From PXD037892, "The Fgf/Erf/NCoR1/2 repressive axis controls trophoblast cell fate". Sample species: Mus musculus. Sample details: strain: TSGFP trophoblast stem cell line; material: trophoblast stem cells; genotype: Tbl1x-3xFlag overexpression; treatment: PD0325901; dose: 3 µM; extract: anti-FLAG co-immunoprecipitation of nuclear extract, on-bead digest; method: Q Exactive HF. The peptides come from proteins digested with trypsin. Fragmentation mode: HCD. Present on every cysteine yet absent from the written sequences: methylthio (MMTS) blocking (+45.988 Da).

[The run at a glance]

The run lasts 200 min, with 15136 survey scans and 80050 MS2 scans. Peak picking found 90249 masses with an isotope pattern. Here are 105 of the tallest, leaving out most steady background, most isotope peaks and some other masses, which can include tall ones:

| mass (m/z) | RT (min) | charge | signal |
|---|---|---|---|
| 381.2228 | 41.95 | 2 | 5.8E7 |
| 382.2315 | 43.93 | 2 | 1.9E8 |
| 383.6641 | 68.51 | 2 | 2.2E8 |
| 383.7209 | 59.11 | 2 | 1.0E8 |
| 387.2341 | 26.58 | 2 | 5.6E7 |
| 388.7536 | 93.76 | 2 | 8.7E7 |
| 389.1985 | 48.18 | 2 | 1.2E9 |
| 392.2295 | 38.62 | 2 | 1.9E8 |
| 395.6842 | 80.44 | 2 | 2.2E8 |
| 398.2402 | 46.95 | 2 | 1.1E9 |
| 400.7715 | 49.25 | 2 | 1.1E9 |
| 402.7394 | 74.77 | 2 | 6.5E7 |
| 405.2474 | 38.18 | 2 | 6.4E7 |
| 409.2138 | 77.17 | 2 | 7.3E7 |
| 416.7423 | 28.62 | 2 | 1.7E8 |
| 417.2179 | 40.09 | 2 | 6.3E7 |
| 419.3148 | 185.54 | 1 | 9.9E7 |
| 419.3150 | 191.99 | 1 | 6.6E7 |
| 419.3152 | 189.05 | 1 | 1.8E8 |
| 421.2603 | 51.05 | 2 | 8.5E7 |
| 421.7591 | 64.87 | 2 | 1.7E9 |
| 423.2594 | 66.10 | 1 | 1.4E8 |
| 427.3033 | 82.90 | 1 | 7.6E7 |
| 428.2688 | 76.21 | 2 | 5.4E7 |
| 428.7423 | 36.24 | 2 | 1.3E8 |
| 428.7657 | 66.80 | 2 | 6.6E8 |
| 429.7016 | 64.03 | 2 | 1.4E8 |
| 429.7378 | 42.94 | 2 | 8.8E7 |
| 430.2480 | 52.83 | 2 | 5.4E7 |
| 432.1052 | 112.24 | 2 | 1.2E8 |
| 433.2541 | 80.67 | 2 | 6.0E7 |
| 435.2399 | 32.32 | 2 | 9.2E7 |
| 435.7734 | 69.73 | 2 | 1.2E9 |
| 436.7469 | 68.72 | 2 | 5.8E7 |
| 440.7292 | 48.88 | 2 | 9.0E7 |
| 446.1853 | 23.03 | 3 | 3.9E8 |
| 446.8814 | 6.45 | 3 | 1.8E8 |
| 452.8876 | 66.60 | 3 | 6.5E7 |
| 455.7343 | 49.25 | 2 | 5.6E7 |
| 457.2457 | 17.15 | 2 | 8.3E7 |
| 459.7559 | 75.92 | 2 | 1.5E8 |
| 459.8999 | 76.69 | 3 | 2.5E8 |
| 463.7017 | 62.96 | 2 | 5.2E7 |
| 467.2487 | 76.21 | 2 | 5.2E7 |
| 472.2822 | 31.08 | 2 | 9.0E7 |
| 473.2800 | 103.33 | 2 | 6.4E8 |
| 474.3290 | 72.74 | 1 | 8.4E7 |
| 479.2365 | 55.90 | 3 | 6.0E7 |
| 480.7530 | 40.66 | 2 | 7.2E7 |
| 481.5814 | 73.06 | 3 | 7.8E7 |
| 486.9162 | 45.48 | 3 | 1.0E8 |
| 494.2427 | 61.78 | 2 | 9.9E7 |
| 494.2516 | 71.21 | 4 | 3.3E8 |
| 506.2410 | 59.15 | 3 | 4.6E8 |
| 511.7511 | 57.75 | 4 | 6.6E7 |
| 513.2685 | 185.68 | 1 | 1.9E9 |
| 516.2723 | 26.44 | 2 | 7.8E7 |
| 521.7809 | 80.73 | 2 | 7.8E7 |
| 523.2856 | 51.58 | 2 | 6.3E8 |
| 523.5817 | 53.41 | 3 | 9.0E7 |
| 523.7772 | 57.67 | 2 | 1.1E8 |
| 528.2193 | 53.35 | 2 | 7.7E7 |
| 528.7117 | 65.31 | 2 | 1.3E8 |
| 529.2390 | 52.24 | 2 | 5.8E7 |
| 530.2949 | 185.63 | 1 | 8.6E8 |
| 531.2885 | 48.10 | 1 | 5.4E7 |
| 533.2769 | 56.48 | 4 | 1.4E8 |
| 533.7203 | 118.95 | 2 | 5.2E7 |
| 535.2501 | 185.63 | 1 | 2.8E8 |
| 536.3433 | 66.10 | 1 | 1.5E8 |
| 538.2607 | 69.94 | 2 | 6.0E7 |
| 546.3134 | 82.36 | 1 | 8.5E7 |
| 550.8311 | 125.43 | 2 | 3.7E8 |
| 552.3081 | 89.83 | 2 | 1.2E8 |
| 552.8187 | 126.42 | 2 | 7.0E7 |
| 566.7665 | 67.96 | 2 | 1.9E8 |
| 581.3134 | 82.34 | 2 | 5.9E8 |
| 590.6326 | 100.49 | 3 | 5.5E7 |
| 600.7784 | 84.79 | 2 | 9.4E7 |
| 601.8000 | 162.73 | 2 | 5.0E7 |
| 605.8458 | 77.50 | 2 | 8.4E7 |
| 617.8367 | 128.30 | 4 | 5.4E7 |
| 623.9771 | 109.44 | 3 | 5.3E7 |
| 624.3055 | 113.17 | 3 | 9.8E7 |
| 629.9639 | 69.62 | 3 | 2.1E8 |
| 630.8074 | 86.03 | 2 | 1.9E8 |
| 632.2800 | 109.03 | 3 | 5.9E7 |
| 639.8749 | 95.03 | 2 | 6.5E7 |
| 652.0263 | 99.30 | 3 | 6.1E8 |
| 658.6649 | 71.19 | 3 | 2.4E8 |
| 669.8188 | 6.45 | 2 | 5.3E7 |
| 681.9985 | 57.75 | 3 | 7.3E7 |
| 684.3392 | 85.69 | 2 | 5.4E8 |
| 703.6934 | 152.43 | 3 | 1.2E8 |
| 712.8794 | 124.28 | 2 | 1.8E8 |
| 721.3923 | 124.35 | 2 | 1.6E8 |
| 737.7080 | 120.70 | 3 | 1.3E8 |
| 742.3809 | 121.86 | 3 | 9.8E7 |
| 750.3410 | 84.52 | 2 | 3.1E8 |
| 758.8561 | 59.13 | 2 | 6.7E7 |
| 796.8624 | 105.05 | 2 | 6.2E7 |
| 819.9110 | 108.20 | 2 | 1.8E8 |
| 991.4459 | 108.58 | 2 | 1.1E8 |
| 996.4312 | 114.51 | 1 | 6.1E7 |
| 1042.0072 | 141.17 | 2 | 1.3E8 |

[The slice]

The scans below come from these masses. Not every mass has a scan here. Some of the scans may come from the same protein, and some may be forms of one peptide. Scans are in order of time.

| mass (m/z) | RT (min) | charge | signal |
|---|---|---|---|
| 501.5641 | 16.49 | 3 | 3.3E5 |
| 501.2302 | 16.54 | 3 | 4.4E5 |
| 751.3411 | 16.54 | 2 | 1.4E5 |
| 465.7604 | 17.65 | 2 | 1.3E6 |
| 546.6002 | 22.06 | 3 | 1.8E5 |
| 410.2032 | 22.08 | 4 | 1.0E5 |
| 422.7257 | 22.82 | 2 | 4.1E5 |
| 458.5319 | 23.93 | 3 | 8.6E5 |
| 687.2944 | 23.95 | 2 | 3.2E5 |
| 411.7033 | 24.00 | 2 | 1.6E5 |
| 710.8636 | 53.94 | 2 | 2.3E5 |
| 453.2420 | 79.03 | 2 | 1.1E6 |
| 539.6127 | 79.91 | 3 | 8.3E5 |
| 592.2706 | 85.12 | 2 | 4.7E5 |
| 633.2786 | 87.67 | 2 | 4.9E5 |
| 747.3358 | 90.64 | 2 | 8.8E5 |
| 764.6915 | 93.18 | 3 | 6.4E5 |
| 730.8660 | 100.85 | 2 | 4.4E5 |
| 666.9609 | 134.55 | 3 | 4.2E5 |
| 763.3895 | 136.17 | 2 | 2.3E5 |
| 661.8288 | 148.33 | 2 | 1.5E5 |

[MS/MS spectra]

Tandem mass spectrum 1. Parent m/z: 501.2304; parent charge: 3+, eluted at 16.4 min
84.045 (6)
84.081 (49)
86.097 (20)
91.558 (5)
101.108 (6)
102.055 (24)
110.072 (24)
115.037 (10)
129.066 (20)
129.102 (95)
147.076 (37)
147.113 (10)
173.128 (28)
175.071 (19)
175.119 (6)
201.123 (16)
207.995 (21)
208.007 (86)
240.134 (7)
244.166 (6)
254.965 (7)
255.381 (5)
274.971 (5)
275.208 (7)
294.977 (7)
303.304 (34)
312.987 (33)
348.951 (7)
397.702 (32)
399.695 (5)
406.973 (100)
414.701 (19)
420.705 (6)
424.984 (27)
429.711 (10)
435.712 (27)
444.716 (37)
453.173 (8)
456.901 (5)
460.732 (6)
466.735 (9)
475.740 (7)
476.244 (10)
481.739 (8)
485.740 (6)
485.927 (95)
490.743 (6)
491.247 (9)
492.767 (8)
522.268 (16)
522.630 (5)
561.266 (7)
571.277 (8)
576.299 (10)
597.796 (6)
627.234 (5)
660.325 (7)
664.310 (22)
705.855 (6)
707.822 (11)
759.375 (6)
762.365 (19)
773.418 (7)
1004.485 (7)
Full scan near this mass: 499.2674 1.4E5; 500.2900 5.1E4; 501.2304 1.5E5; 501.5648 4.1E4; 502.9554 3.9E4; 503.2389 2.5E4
Proposed sequence: SSDAHELGEGDEKK
Probability: 99%
Source protein: F-actin-uncapping protein LRRC16A (Carmil1, Q6EDY6)
Assigned peaks:
y1	147.113
y2	275.208
y5	576.299
y7	762.365
y9	1004.485
y10++	571.277
y12++	664.310
y13++	707.822
b2	175.071
b6	627.234
y1-H2O	129.102
y8-NH3++	429.711
y11-H2O++	597.796
a2	147.076
imm E-H2O	84.045
imm K-NH3	84.081
imm L/I	86.097
imm K	101.108
imm E	102.055
imm H	110.072

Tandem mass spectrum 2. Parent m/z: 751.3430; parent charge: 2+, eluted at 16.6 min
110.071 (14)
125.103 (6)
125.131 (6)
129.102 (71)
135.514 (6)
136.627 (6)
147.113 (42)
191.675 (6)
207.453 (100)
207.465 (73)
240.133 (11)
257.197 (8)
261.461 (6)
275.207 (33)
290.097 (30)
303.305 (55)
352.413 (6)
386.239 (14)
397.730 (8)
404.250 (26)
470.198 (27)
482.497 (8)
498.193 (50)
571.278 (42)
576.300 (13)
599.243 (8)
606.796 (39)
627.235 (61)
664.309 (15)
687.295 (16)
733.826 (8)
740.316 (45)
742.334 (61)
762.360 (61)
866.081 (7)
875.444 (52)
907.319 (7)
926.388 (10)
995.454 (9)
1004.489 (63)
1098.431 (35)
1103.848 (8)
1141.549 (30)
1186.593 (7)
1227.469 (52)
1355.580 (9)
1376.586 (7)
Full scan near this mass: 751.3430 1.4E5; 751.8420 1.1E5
Same neutral mass as scan 1, in a different charge state and at about the same time. The peaks in common include that scan's b6, y1, y2, y5, y7, y9, y10++ and y12++.
Proposed sequence: SSDAHELGEGDEKK
Probability: 99%
Source protein: F-actin-uncapping protein LRRC16A (Carmil1, Q6EDY6)
Assigned peaks:
y1	147.113
y2	275.207
y3	404.250
y5	576.300
y7	762.360
y8	875.444
y9	1004.489
y10	1141.549
y10++	571.278
y11++	606.796
y12++	664.309
b3	290.097
b5	498.193
b6	627.235
b7	740.316
b9	926.388
b11	1098.431
b12	1227.469
b13	1355.580
y1-H2O	129.102
y2-H2O	257.197
y3-H2O	386.239
a5	470.198
a6	599.243
precursor-H2O++	742.334
imm H	110.071

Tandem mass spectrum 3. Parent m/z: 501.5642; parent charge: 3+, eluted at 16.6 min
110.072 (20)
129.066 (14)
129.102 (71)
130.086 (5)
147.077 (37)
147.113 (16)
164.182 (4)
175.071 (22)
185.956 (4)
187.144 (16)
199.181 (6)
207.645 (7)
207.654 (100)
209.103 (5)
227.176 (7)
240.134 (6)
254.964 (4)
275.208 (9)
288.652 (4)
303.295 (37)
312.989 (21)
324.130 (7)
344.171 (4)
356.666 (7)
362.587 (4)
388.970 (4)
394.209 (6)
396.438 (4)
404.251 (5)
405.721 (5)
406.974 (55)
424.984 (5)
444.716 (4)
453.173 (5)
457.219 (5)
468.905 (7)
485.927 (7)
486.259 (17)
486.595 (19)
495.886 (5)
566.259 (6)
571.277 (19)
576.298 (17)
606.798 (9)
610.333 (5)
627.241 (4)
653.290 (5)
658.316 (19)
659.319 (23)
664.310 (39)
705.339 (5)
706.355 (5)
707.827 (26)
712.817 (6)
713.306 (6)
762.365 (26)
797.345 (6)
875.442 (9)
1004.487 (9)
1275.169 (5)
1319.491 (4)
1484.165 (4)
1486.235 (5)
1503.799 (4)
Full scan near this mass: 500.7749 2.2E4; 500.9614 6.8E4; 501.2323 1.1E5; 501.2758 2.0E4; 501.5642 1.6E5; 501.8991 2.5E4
Proposed sequence: SSDAHELGEGDEKK picked at isotope +1
Probability: 99%
Source protein: F-actin-uncapping protein LRRC16A (Carmil1, Q6EDY6)
Assigned peaks:
y1	147.113
y2	275.208
y3	404.251
y5	576.298
y5++	288.652
y6	705.339
y7	762.365
y8	875.442
y9	1004.487
y10++	571.277
y11++	606.798
y12++	664.310
y13++	707.827
b2	175.071
b6	627.241
b8	797.345
y1-H2O	129.102
y1-NH3	130.086
y6-H2O++	344.171
a2	147.077
int. DAH	324.130
int. DAHE	453.173
imm H	110.072

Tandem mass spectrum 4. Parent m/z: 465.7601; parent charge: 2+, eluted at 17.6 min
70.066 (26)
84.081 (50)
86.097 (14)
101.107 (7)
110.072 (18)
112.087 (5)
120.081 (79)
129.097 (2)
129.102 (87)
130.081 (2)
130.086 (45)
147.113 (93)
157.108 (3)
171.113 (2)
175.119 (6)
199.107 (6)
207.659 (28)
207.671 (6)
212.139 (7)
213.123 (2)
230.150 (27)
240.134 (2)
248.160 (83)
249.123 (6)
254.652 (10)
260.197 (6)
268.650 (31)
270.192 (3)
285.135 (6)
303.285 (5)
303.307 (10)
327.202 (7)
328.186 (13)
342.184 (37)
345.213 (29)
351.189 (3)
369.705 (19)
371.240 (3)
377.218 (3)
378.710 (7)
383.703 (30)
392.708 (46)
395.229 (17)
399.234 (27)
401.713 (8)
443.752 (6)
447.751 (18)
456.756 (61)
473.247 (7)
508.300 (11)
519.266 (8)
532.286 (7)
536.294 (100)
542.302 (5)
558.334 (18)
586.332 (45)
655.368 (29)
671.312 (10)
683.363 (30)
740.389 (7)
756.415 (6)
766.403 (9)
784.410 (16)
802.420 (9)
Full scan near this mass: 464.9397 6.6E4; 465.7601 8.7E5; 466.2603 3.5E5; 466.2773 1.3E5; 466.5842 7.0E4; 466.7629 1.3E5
Proposed sequence: RLEHFTK
Probability: 99%
Source protein: F-actin-uncapping protein LRRC16A (Carmil1, Q6EDY6)
Assigned peaks:
y1	147.113
y2	248.160
y3	395.229
y4	532.286
b2	270.192
b3	399.234
b4	536.294
b4++	268.650
b5	683.363
b5++	342.184
b6	784.410
b6++	392.708
y1-H2O	129.102
y1-NH3	130.086
y2-H2O	230.150
y3-H2O	377.218
b4-NH3	519.266
b6-H2O	766.403
b6-H2O++	383.703
a3	371.240
a4	508.300
a5	655.368
a6	756.415
precursor-H2O++	456.756
int. FT	249.123
int. HF	285.135
imm K-NH3	84.081
imm L/I	86.097
imm K	101.107
imm H	110.072
imm R-NH3	112.087
imm F	120.081

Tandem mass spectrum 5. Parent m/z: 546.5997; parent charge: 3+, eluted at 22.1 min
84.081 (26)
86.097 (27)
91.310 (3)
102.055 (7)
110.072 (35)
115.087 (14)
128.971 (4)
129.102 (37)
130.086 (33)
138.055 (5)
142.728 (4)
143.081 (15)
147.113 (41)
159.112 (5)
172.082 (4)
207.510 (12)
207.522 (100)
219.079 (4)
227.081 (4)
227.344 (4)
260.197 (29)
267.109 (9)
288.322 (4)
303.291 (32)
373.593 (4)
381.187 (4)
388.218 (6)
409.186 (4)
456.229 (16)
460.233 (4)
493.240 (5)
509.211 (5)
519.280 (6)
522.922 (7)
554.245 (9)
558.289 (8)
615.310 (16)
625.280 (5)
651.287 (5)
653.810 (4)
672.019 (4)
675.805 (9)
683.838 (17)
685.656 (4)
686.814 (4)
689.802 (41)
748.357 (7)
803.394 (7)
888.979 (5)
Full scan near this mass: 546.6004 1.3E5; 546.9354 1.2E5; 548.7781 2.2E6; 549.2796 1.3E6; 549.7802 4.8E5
Proposed sequence: AAEHNGAPDRTEEIK
Probability: 99%
Source protein: F-actin-uncapping protein LRRC16A (Carmil1, Q6EDY6)
Assigned peaks:
y1	147.113
y2	260.197
y6++	388.218
y10++	558.289
y11++	615.310
y12++	683.838
y12+++	456.229
y13++	748.357
y14+++	522.922
b2	143.081
b4	409.186
b7	651.287
b12++	625.280
b13++	689.802
y1-H2O	129.102
y1-NH3	130.086
a2	115.087
a4	381.187
int. EH	267.109
imm K-NH3	84.081
imm L/I	86.097
imm E	102.055
imm H	110.072

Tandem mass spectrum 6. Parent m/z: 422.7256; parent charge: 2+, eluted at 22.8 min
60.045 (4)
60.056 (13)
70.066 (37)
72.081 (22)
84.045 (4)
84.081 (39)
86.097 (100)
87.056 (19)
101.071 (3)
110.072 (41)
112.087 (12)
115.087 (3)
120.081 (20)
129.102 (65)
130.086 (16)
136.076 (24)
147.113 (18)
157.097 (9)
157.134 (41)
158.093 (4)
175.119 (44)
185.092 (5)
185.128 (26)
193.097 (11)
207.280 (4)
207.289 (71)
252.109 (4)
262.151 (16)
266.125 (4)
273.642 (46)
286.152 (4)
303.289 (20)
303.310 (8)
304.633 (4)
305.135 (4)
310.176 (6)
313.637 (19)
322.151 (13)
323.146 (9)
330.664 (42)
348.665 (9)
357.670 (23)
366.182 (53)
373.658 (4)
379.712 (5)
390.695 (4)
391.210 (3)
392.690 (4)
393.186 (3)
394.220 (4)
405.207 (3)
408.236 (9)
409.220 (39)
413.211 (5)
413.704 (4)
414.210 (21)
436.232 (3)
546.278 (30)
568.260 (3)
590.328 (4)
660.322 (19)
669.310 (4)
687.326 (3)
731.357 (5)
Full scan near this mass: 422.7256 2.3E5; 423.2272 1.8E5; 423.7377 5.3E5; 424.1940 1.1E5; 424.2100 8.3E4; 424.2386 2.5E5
Proposed sequence: LANHFSR
Probability: 99%
Source protein: F-actin-uncapping protein LRRC16A (Carmil1, Q6EDY6)
Assigned peaks:
y1	175.119
y2	262.151
y3	409.220
y4	546.278
y4++	273.642
y5	660.322
y5++	330.664
y6	731.357
y6++	366.182
b2	185.128
b4	436.232
y1-NH3	158.093
y3-H2O	391.210
y5-NH3++	322.151
y6-NH3++	357.670
a2	157.134
a4	408.236
precursor-NH3++	414.210
int. NH	252.109
int. ANH	323.146
imm S	60.045
imm L/I	86.097
imm N	87.056
imm H	110.072
imm R-NH3	112.087
imm F	120.081

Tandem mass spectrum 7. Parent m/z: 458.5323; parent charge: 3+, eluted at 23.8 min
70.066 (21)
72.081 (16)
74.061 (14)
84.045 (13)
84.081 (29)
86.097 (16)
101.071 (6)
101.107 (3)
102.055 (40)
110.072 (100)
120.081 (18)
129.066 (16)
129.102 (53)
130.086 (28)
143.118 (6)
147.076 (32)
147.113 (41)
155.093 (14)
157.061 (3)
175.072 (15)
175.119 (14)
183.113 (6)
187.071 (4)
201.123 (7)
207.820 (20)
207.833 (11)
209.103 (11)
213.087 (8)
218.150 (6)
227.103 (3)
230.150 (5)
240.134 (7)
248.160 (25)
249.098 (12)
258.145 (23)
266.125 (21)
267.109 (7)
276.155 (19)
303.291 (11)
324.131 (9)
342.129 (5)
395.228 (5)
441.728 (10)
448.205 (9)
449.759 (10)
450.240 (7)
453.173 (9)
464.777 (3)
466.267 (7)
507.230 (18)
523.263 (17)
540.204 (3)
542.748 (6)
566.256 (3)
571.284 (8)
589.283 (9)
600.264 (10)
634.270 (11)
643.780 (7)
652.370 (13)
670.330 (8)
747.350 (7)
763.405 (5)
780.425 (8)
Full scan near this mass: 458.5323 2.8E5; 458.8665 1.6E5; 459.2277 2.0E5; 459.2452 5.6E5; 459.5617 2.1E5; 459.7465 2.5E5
Relative to scan 1, this peptide measures about 128.09 Da lighter. Shared peaks include scan 1's b2 and y1. Shifted by that mass, divided by the ion's charge: scan 1's y5 to 448.205 (y4 here), y7 to 634.270 (y6 here), y10++ to 507.230 (y9++ here), y12++ to 600.264 (y11++ here), y13++ to 643.780 (y12++ here).
Proposed sequence: SSDAHELGEGDEK
Probability: 99%
Source protein: F-actin-uncapping protein LRRC16A (Carmil1, Q6EDY6)
Assigned peaks:
y1	147.113
y1++	74.061
y2	276.155
y4	448.205
y6	634.270
y7	747.350
y9++	507.230
y10++	542.748
y11++	600.264
y12++	643.780
b2	175.072
y1-H2O	129.102
y1-NH3	130.086
y2-H2O	258.145
b2-H2O	157.061
a2	147.076
int. DAH	324.131
int. DAHE	453.173
imm E-H2O	84.045
imm K-NH3	84.081
imm L/I	86.097
imm K	101.107
imm E	102.055
imm H	110.072
Apparently also in the isolation window: HQSVAFTK (2+), giving y2 248.160, b2 266.125, y3 395.228, y4 466.267, b5 523.263, y6 652.370, b6 670.330, y7 780.425

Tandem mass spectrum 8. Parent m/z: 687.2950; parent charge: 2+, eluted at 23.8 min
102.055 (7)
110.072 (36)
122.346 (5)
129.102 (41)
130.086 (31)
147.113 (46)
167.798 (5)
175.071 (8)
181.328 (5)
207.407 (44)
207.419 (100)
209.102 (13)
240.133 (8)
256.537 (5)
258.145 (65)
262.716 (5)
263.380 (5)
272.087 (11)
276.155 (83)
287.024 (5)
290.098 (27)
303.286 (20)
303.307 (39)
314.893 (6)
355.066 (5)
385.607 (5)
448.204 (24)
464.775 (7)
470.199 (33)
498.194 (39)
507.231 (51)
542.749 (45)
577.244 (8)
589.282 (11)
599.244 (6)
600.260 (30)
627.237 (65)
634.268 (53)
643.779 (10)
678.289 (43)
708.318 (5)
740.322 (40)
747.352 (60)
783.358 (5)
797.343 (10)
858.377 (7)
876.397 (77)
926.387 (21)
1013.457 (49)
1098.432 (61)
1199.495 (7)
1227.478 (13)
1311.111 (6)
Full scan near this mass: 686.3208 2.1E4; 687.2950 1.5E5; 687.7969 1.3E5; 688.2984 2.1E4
Same neutral mass as scan 7, in a different charge state and at about the same time. The peaks in common include that scan's y2, y4, y6, y7, y9++, y10++, y11++ and y12++.
Proposed sequence: SSDAHELGEGDEK
Probability: 99%
Source protein: F-actin-uncapping protein LRRC16A (Carmil1, Q6EDY6)
Assigned peaks:
y1	147.113
y2	276.155
y4	448.204
y5	577.244
y6	634.268
y7	747.352
y8	876.397
y9	1013.457
y9++	507.231
y10++	542.749
y11++	600.260
y12++	643.779
b2	175.071
b3	290.098
b5	498.194
b6	627.237
b7	740.322
b8	797.343
b9	926.387
b11	1098.432
b12	1227.478
y1-H2O	129.102
y1-NH3	130.086
y2-H2O	258.145
y8-H2O	858.377
b3-H2O	272.087
a5	470.199
a6	599.244
precursor-H2O++	678.289
int. AH	209.102
imm E	102.055
imm H	110.072

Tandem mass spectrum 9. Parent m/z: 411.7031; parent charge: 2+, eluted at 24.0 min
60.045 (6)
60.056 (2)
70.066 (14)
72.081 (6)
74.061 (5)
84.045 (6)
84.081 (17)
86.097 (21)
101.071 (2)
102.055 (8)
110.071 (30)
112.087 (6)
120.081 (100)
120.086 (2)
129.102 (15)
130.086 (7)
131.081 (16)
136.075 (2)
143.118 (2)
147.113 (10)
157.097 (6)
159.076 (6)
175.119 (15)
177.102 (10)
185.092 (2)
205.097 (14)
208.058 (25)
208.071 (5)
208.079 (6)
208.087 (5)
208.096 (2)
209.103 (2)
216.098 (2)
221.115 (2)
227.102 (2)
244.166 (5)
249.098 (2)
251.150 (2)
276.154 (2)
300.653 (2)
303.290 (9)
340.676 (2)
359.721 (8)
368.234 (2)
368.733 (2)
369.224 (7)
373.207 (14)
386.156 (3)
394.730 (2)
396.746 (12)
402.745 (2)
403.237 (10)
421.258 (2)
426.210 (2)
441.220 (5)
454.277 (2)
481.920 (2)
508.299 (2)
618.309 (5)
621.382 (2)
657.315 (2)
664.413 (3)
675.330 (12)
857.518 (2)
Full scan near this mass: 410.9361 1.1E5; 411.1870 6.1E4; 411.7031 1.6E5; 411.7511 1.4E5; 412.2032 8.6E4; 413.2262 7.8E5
Proposed sequence: FGSGTPEK
Probability: 98%
Source protein: F-actin-uncapping protein LRRC16A (Carmil1, Q6EDY6)
Assigned peaks:
y1	147.113
y2	276.154
y3	373.207
y6	618.309
y7	675.330
b2	205.097
y1-H2O	129.102
y1-NH3	130.086
y6-H2O++	300.653
y7-H2O	657.315
a2	177.102
imm S	60.045
imm P	70.066
imm T	74.061
imm E-H2O	84.045
imm K-NH3	84.081
imm E	102.055
imm F	120.081

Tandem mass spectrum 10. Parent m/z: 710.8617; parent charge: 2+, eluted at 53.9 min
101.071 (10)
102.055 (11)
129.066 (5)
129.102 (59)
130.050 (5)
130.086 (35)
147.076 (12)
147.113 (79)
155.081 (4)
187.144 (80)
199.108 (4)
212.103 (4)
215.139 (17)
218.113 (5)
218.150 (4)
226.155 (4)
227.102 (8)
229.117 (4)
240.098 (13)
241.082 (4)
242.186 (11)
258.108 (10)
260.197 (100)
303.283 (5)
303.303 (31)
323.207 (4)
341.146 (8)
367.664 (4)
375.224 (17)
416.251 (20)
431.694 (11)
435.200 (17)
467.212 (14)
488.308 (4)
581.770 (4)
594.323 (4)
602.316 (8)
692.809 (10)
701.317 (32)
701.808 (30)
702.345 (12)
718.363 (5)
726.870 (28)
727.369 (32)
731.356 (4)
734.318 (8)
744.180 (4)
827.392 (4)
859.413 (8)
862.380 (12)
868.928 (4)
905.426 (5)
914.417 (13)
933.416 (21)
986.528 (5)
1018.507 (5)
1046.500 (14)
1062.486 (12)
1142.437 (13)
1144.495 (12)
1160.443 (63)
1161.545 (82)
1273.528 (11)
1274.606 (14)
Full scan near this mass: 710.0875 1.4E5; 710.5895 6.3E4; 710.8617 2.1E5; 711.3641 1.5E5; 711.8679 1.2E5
Proposed sequence: RYDGNQQALDLK
Probability: 99%
Source protein: Nuclear RNA export factor 1 (Nxf1, Q99JX7)
Assigned peaks:
y1	147.113
y2	260.197
y3	375.224
y4	488.308
y9	986.528
b3	435.200
b6	734.318
b6++	367.664
b7	862.380
b7++	431.694
b8	933.416
b8++	467.212
b9	1046.500
b11	1274.606
y1-H2O	129.102
y1-NH3	130.086
y2-H2O	242.186
b10-NH3	1144.495
a8	905.426
a9	1018.507
precursor-NH3++	702.345
int. LD	229.117
imm Q	101.071
Apparently also in the isolation window: TLEENKEEEGPEPPKAEAQEGEPTAK (4+), giving b2 215.139, y2 218.150, y4 416.251, y6 602.316, y7 731.356, y8 859.413

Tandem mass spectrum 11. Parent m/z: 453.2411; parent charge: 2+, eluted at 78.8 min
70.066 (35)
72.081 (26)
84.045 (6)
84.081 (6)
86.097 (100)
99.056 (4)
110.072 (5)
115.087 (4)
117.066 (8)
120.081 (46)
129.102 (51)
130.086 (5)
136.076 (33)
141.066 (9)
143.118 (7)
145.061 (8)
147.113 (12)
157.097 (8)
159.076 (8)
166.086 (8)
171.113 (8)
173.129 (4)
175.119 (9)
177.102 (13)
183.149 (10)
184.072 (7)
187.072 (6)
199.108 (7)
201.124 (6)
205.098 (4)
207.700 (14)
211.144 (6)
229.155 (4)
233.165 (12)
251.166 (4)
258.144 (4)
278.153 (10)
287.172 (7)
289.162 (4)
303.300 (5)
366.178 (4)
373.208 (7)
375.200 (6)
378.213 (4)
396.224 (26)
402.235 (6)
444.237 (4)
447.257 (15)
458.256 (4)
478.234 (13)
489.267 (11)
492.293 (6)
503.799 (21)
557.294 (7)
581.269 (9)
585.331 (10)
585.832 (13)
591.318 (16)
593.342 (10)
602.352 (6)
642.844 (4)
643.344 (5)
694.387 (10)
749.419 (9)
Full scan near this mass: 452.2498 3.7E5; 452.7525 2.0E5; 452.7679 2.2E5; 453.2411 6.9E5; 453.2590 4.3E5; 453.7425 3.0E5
Proposed sequence: GSGLLAEMK
Probability: 85%
Alternatives: something else, probability 15%
Source protein: F-actin-uncapping protein LRRC16A (Carmil1, Q6EDY6)
Assigned peaks:
y1	147.113
y2	278.153
y4	478.234
y5	591.318
b2	145.061
y1-H2O	129.102
y1-NH3	130.086
b3-H2O	184.072
a2	117.066
precursor-H2O++	444.237
int. SGL	258.144
imm E-H2O	84.045
imm K-NH3	84.081
imm L/I	86.097

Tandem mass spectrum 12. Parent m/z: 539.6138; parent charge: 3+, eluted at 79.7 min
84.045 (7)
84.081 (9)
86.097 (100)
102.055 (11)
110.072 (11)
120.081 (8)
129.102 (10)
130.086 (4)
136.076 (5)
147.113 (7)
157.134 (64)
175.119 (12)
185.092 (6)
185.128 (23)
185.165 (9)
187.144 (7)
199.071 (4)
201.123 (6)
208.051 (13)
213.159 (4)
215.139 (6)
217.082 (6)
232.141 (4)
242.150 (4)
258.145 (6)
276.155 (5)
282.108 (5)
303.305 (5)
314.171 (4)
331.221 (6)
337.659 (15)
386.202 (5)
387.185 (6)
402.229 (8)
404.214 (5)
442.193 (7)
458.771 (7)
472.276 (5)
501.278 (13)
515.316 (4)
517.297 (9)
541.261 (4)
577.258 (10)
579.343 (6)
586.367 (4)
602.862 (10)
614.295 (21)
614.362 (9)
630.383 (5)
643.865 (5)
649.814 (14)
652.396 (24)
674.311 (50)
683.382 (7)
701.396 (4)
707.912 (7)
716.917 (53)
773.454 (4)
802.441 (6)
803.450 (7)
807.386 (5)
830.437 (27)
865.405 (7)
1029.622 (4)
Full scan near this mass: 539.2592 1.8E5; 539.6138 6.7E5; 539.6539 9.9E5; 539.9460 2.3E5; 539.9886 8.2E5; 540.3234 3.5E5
Proposed sequence: RSSGLISELPSEEGR
Probability: 99%
Source protein: F-actin-uncapping protein LRRC16A (Carmil1, Q6EDY6)
Assigned peaks:
y1	175.119
y2	232.141
y5	577.258
y6	674.311
y6++	337.659
b5	501.278
b6	614.362
b7	701.396
b8	830.437
b7-H2O	683.382
a6	586.367
a8	802.441
int. SGL	258.145
imm E-H2O	84.045
imm L/I	86.097
imm E	102.055
Apparently also in the isolation window: ALEVIRPAHILQEK (3+), giving y1 147.113, b2 185.128, y2 276.155, b3 314.171, y3 404.214, y4 517.297, y5 630.383

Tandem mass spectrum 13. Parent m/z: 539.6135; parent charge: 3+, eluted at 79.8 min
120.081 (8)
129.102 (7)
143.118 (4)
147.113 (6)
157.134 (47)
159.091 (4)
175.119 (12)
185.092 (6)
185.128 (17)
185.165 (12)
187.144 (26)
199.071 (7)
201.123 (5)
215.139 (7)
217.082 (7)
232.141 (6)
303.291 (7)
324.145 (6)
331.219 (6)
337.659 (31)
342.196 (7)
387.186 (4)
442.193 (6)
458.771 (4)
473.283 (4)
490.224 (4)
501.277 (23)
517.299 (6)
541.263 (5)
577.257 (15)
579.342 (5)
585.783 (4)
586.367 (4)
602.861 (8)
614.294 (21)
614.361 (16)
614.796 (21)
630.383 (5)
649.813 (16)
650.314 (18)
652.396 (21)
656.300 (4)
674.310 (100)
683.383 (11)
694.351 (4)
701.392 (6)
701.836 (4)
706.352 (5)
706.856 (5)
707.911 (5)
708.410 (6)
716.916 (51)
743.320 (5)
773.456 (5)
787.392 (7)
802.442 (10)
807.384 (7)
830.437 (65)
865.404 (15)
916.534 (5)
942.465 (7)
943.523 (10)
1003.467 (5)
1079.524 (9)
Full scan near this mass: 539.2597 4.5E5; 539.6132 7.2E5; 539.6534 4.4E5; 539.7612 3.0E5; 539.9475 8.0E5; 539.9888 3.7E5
Same precursor as scan 12 and at about the same time. The peaks in common include scan 12's b6, b7, b8, y1, y2, y5, y6 and y6++.
Proposed sequence: RSSGLISELPSEEGR
Probability: 99%
Source protein: F-actin-uncapping protein LRRC16A (Carmil1, Q6EDY6)
Assigned peaks:
y1	175.119
y2	232.141
y4	490.224
y5	577.257
y6	674.310
y6++	337.659
y7	787.392
y9	1003.467
b5	501.277
b6	614.361
b7	701.392
b8	830.437
b9	943.523
y6-H2O	656.300
b7-H2O	683.383
b7-H2O++	342.196
a5	473.283
a6	586.367
a8	802.442
int. PS	185.092
int. SE-H2O	199.071
int. IS	201.123
int. SE	217.082

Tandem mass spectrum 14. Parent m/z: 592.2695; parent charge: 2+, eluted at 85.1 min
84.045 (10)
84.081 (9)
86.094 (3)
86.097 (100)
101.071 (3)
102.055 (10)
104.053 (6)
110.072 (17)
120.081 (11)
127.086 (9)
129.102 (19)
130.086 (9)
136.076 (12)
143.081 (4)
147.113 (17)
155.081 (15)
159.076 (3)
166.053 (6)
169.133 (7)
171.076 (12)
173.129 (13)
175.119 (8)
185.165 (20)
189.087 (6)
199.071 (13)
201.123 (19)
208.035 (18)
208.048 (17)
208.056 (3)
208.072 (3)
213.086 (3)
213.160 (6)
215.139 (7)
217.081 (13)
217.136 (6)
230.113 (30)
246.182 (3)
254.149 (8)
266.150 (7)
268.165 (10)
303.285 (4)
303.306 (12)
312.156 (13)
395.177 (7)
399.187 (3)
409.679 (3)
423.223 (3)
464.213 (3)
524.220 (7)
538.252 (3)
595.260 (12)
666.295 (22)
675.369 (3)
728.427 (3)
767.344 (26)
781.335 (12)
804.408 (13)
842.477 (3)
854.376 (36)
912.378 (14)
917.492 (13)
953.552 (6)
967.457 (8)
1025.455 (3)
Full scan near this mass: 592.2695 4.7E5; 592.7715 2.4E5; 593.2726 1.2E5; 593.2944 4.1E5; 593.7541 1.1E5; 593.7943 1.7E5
Proposed sequence: ESLSTAAECVK
Probability: 99%
Source protein: Exocyst complex component 8 (Exoc8, Q6PGF7)
Assigned peaks:
y1	147.113
y2	246.182
y3	395.177
y4	524.220
y5	595.260
y6	666.295
y7	767.344
y8	854.376
y9	967.457
b2	217.081
y1-H2O	129.102
y1-NH3	130.086
b2-H2O	199.071
b3-H2O	312.156
b4-H2O	399.187
a1	102.055
a2	189.087
int. AA	143.081
int. SL-CO	173.129
int. SL	201.123
imm E-H2O	84.045
imm K-NH3	84.081
imm L/I	86.097

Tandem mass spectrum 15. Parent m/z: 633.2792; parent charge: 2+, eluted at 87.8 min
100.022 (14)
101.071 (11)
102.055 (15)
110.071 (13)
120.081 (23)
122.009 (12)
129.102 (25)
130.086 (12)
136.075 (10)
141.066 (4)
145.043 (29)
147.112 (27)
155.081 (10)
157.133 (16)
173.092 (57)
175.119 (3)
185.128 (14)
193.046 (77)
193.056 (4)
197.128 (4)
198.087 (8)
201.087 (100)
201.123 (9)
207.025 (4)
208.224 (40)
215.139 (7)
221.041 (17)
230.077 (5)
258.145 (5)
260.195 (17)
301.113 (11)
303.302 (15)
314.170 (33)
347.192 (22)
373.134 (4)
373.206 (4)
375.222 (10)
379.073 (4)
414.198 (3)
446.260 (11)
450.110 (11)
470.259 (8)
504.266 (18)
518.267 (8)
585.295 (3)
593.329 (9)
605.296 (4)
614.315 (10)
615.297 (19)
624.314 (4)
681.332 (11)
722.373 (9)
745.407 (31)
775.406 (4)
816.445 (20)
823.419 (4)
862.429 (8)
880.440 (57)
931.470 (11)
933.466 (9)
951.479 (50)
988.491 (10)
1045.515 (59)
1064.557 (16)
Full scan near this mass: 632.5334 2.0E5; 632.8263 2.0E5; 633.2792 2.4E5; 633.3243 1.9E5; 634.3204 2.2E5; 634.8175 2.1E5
Proposed sequence: ACGGDAIQEDLK
Probability: 99%
Source protein: F-actin-uncapping protein LRRC16A (Carmil1, Q6EDY6)
Assigned peaks:
y1	147.112
y2	260.195
y3	375.222
y4	504.266
y6	745.407
y6++	373.206
y7	816.445
y8	931.470
y9	988.491
y10	1045.515
b2	221.041
b5	450.110
y1-H2O	129.102
y1-NH3	130.086
y5-H2O	614.315
y5-NH3	615.297
a2	193.046
int. GGD	230.077
int. GGDA	301.113
int. QED	373.134
int. CGGD	379.073
imm Q	101.071
imm E	102.055

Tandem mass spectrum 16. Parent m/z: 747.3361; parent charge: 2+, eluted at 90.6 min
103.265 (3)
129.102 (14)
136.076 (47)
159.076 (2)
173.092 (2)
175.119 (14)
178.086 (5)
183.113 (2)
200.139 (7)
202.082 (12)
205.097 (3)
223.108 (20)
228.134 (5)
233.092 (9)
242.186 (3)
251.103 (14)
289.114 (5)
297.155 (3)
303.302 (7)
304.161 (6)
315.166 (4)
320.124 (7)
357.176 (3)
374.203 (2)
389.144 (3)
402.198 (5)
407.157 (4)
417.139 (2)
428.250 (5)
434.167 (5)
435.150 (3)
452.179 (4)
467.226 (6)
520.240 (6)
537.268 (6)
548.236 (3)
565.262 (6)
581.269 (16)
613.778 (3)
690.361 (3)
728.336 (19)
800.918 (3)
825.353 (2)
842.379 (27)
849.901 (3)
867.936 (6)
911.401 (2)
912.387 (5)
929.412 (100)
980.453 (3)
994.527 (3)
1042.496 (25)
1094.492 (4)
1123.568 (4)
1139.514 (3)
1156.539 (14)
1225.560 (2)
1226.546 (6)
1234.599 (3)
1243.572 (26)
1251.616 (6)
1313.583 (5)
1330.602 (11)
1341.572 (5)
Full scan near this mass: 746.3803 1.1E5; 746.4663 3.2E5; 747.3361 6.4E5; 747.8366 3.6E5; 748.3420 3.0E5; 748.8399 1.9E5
Proposed sequence: YSSNLSNFNYER
Probability: 99%
Source protein: Apoptosis inhibitor 5 (Api5, O35841)
Assigned peaks:
y1	175.119
y2	304.161
y3	467.226
y4	581.269
y5	728.336
y6	842.379
y7	929.412
y8	1042.496
y9	1156.539
y10	1243.572
y11	1330.602
b2	251.103
b4	452.179
b5	565.262
y6-NH3	825.353
y7-H2O	911.401
y7-NH3	912.387
y9-NH3	1139.514
y10-H2O	1225.560
y10-NH3	1226.546
y10-NH3++	613.778
y11-NH3	1313.583
b2-H2O	233.092
b3-H2O	320.124
b4-H2O	434.167
b4-NH3	435.150
b5-NH3	548.236
a2	223.108
a5	537.268
int. NL-CO	200.139
int. SN	202.082
int. NL	228.134
int. SSN	289.114
int. SNL-H2O	297.155
int. SNL	315.166
int. NYE-H2O	389.144
int. SSNL	402.198
int. NYE	407.157
imm Y	136.076

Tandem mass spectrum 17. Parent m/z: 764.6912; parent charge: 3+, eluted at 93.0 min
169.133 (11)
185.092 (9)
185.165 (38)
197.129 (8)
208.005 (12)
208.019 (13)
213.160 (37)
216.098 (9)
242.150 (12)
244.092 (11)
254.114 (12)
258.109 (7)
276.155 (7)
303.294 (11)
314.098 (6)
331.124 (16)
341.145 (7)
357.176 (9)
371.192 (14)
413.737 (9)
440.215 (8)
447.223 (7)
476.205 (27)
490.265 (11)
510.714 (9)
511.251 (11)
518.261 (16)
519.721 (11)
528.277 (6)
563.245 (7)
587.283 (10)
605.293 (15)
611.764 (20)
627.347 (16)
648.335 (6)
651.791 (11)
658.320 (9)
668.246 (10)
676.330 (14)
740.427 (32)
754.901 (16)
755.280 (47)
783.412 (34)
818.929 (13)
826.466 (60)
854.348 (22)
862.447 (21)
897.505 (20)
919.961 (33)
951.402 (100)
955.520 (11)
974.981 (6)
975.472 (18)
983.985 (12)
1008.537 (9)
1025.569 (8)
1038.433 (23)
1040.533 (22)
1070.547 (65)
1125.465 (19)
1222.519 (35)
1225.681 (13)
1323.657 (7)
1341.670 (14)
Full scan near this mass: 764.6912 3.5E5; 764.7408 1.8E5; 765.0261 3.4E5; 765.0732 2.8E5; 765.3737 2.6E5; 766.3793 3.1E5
Proposed sequence: KLGNDVISQDPSSPVSCNTER
Probability: 99%
Source protein: F-actin-uncapping protein LRRC16A (Carmil1, Q6EDY6)
Assigned peaks:
y5	668.246
y6	755.280
y7	854.348
y8	951.402
y8++	476.205
y9	1038.433
y9++	519.721
y10	1125.465
y11	1222.519
y11++	611.764
b5	528.277
b6	627.347
b7	740.427
b9	955.520
b10	1070.547
b13	1341.670
y9-H2O++	510.714
b5-NH3	511.251
b13-H2O	1323.657
int. PV-CO	169.133
int. PS	185.092
int. VI-CO	185.165
int. PV	197.129
int. VI	213.160
int. SQ	216.098
int. QD	244.092
int. SQD	331.124
int. QDP	341.145
int. SSPV	371.192

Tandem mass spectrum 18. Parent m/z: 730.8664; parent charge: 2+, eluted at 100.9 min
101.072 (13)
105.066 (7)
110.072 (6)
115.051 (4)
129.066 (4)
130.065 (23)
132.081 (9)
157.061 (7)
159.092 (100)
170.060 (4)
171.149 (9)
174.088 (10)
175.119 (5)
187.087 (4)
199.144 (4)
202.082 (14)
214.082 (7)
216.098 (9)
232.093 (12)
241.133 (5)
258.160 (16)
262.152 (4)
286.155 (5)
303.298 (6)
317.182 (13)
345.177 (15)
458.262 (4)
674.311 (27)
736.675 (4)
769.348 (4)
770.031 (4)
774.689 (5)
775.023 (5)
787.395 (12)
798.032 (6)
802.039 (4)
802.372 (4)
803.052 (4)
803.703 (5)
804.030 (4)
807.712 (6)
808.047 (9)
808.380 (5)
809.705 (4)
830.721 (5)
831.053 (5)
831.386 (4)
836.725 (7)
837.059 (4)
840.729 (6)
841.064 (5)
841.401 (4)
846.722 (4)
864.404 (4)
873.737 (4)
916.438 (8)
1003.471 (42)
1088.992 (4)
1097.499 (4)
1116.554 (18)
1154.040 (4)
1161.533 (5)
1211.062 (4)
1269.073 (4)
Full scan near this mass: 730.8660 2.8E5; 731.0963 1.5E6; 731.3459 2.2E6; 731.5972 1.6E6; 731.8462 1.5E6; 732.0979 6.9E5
Relative to scan 13, the neutral mass is about 156.10 Da lighter. Recurring here: that scan's y1, y6, y7 and y9. Shifted by that mass: that scan's b5 to 345.177 (b4 here), b6 to 458.262 (b5 here).
Proposed sequence: SSGLISELPSEEGR
Probability: 99%
Source protein: F-actin-uncapping protein LRRC16A (Carmil1, Q6EDY6)
Assigned peaks:
y1	175.119
y6	674.311
y7	787.395
y8	916.438
y9	1003.471
y10	1116.554
b3	232.093
b4	345.177
b5	458.262
b2-H2O	157.061
b3-H2O	214.082
a4	317.182

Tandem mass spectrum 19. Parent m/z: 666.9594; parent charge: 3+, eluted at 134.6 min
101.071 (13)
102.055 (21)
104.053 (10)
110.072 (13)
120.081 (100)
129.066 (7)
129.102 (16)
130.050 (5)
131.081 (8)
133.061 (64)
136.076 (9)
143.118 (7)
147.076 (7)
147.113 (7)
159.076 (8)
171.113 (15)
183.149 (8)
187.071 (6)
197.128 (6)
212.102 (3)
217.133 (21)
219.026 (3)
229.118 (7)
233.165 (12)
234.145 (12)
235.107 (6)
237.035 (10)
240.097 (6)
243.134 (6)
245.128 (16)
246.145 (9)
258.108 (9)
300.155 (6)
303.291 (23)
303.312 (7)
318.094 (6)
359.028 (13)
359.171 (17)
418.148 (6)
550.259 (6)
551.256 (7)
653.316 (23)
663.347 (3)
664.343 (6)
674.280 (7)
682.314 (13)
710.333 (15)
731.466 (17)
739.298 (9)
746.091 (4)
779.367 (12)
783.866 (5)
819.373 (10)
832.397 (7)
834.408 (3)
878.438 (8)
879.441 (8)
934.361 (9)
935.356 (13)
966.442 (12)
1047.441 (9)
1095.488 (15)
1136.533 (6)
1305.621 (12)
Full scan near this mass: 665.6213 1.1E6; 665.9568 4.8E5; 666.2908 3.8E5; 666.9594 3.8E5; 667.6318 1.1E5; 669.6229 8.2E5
Proposed sequence: CSVPFNPIEFHYENTR
Probability: 90%
Source protein: Nuclear RNA export factor 1 (Nxf1, Q99JX7)
Assigned peaks:
y5	682.314
y6	819.373
y7	966.442
y8	1095.488
y10	1305.621
y10++	653.316
y11++	710.333
y12++	783.866
y13++	832.397
b2	237.035
b2-H2O	219.026
b3-H2O	318.094
int. PFN	359.171
imm E	102.055
imm H	110.072
imm F	120.081
imm Y	136.076

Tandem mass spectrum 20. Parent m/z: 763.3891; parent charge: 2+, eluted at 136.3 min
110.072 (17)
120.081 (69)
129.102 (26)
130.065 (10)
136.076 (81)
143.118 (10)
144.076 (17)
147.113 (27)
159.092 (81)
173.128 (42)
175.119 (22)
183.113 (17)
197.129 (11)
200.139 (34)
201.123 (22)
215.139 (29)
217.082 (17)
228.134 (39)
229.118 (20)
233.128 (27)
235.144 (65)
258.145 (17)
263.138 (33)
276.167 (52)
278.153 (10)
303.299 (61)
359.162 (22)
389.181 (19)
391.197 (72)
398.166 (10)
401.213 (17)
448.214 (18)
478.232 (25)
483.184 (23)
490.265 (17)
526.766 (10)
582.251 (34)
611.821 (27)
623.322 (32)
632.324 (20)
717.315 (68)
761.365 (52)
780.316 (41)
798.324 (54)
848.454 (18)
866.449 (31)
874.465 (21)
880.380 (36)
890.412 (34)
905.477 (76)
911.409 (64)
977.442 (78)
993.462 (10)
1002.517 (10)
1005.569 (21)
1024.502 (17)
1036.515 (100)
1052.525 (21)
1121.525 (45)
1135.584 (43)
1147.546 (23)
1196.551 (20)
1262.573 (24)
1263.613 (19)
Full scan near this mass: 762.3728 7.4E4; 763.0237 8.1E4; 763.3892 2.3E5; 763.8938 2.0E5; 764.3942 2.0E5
Against scan 11, this peptide measures about 620.30 Da heavier. The peaks in common include scan 11's y1, y2 and y4.
Proposed sequence: YVQVMGSGLLAEMK
Probability: 99%
Source protein: F-actin-uncapping protein LRRC16A (Carmil1, Q6EDY6)
Assigned peaks:
y1	147.113
y2	278.153
y4	478.232
y8	848.454
y9	905.477
y10	1036.515
y11	1135.584
y12++	632.324
b2	263.138
b3	391.197
b4	490.265
y1-H2O	129.102
y3-H2O	389.181
y12-H2O++	623.322
a2	235.144
int. SGL	258.145
imm Y	136.076

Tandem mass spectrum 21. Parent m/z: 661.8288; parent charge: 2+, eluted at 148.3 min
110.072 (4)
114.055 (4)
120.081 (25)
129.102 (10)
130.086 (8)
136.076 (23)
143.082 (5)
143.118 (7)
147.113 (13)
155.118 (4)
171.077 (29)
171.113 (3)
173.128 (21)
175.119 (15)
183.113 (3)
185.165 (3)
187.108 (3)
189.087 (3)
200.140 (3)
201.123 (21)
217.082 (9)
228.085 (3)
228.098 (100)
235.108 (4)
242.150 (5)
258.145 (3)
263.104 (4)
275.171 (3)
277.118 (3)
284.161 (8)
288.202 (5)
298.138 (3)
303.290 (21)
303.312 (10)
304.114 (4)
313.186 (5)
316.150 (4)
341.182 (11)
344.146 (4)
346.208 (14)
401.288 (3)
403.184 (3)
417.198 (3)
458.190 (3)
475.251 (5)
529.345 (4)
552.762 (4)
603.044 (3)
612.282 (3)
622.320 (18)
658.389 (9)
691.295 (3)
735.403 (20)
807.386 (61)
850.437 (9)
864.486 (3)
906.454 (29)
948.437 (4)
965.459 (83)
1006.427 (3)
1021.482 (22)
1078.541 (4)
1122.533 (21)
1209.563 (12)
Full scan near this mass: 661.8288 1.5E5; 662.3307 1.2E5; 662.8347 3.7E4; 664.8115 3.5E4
Proposed sequence: LSTDVCEQILR
Probability: 99%
Source protein: F-actin-uncapping protein LRRC16A (Carmil1, Q6EDY6)
Assigned peaks:
y1	175.119
y2	288.202
y3	401.288
y4	529.345
y5	658.389
y6	807.386
y7	906.454
y8	1021.482
y9	1122.533
y10	1209.563
b2	201.123
b4	417.198
y9-H2O++	552.762
b2-H2O	183.113
b3-H2O	284.161
a2	173.128
int. TDV-H2O	298.138
int. STD	304.114
int. TDV	316.150
int. STDV	403.184

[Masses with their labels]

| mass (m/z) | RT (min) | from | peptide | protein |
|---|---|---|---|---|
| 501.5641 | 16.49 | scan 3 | SSDAHELGEGDEKK picked at isotope +1 | Carmil1 |
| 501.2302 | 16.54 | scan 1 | SSDAHELGEGDEKK | Carmil1 |
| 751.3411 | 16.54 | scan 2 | SSDAHELGEGDEKK | Carmil1 |
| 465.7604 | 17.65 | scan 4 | RLEHFTK | Carmil1 |
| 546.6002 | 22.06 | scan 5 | AAEHNGAPDRTEEIK | Carmil1 |
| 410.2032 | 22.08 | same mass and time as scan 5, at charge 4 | AAEHNGAPDRTEEIK | Carmil1 |
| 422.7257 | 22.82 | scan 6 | LANHFSR | Carmil1 |
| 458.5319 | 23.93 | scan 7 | SSDAHELGEGDEK | Carmil1 |
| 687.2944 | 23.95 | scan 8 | SSDAHELGEGDEK | Carmil1 |
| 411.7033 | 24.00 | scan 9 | FGSGTPEK | Carmil1 |
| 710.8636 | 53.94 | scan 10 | RYDGNQQALDLK | Nxf1 |
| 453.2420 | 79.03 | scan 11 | GSGLLAEMK | Carmil1 |
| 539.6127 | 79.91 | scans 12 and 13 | RSSGLISELPSEEGR | Carmil1 |
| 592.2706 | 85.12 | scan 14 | ESLSTAAECVK | Exoc8 |
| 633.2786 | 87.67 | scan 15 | ACGGDAIQEDLK | Carmil1 |
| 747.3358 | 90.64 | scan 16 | YSSNLSNFNYER | Api5 |
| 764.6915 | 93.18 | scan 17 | KLGNDVISQDPSSPVSCNTER | Carmil1 |
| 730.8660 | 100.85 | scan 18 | SSGLISELPSEEGR | Carmil1 |
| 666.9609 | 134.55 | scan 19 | CSVPFNPIEFHYENTR | Nxf1 |
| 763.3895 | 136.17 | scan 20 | YVQVMGSGLLAEMK | Carmil1 |
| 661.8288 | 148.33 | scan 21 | LSTDVCEQILR | Carmil1 |

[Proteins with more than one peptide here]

- Scans 1, 2, 3, 4, 5, 6, 7, 8, 9, 11, 12, 13, 15, 17, 18, 20 and 21: 13 peptides of F-actin-uncapping protein LRRC16A (Carmil1, Q6EDY6). These scans cover residues 230-240, 711-722, 868-874, 970-991, 1050-1063, 1115-1129, 1160-1173, 1186-1206 and 1225-1232 of its 1374 residues.
- Scans 10 and 19: 2 peptides of Nuclear RNA export factor 1 (Nxf1, Q99JX7). These scans cover residues 142-157 and 218-229 of its 618 residues.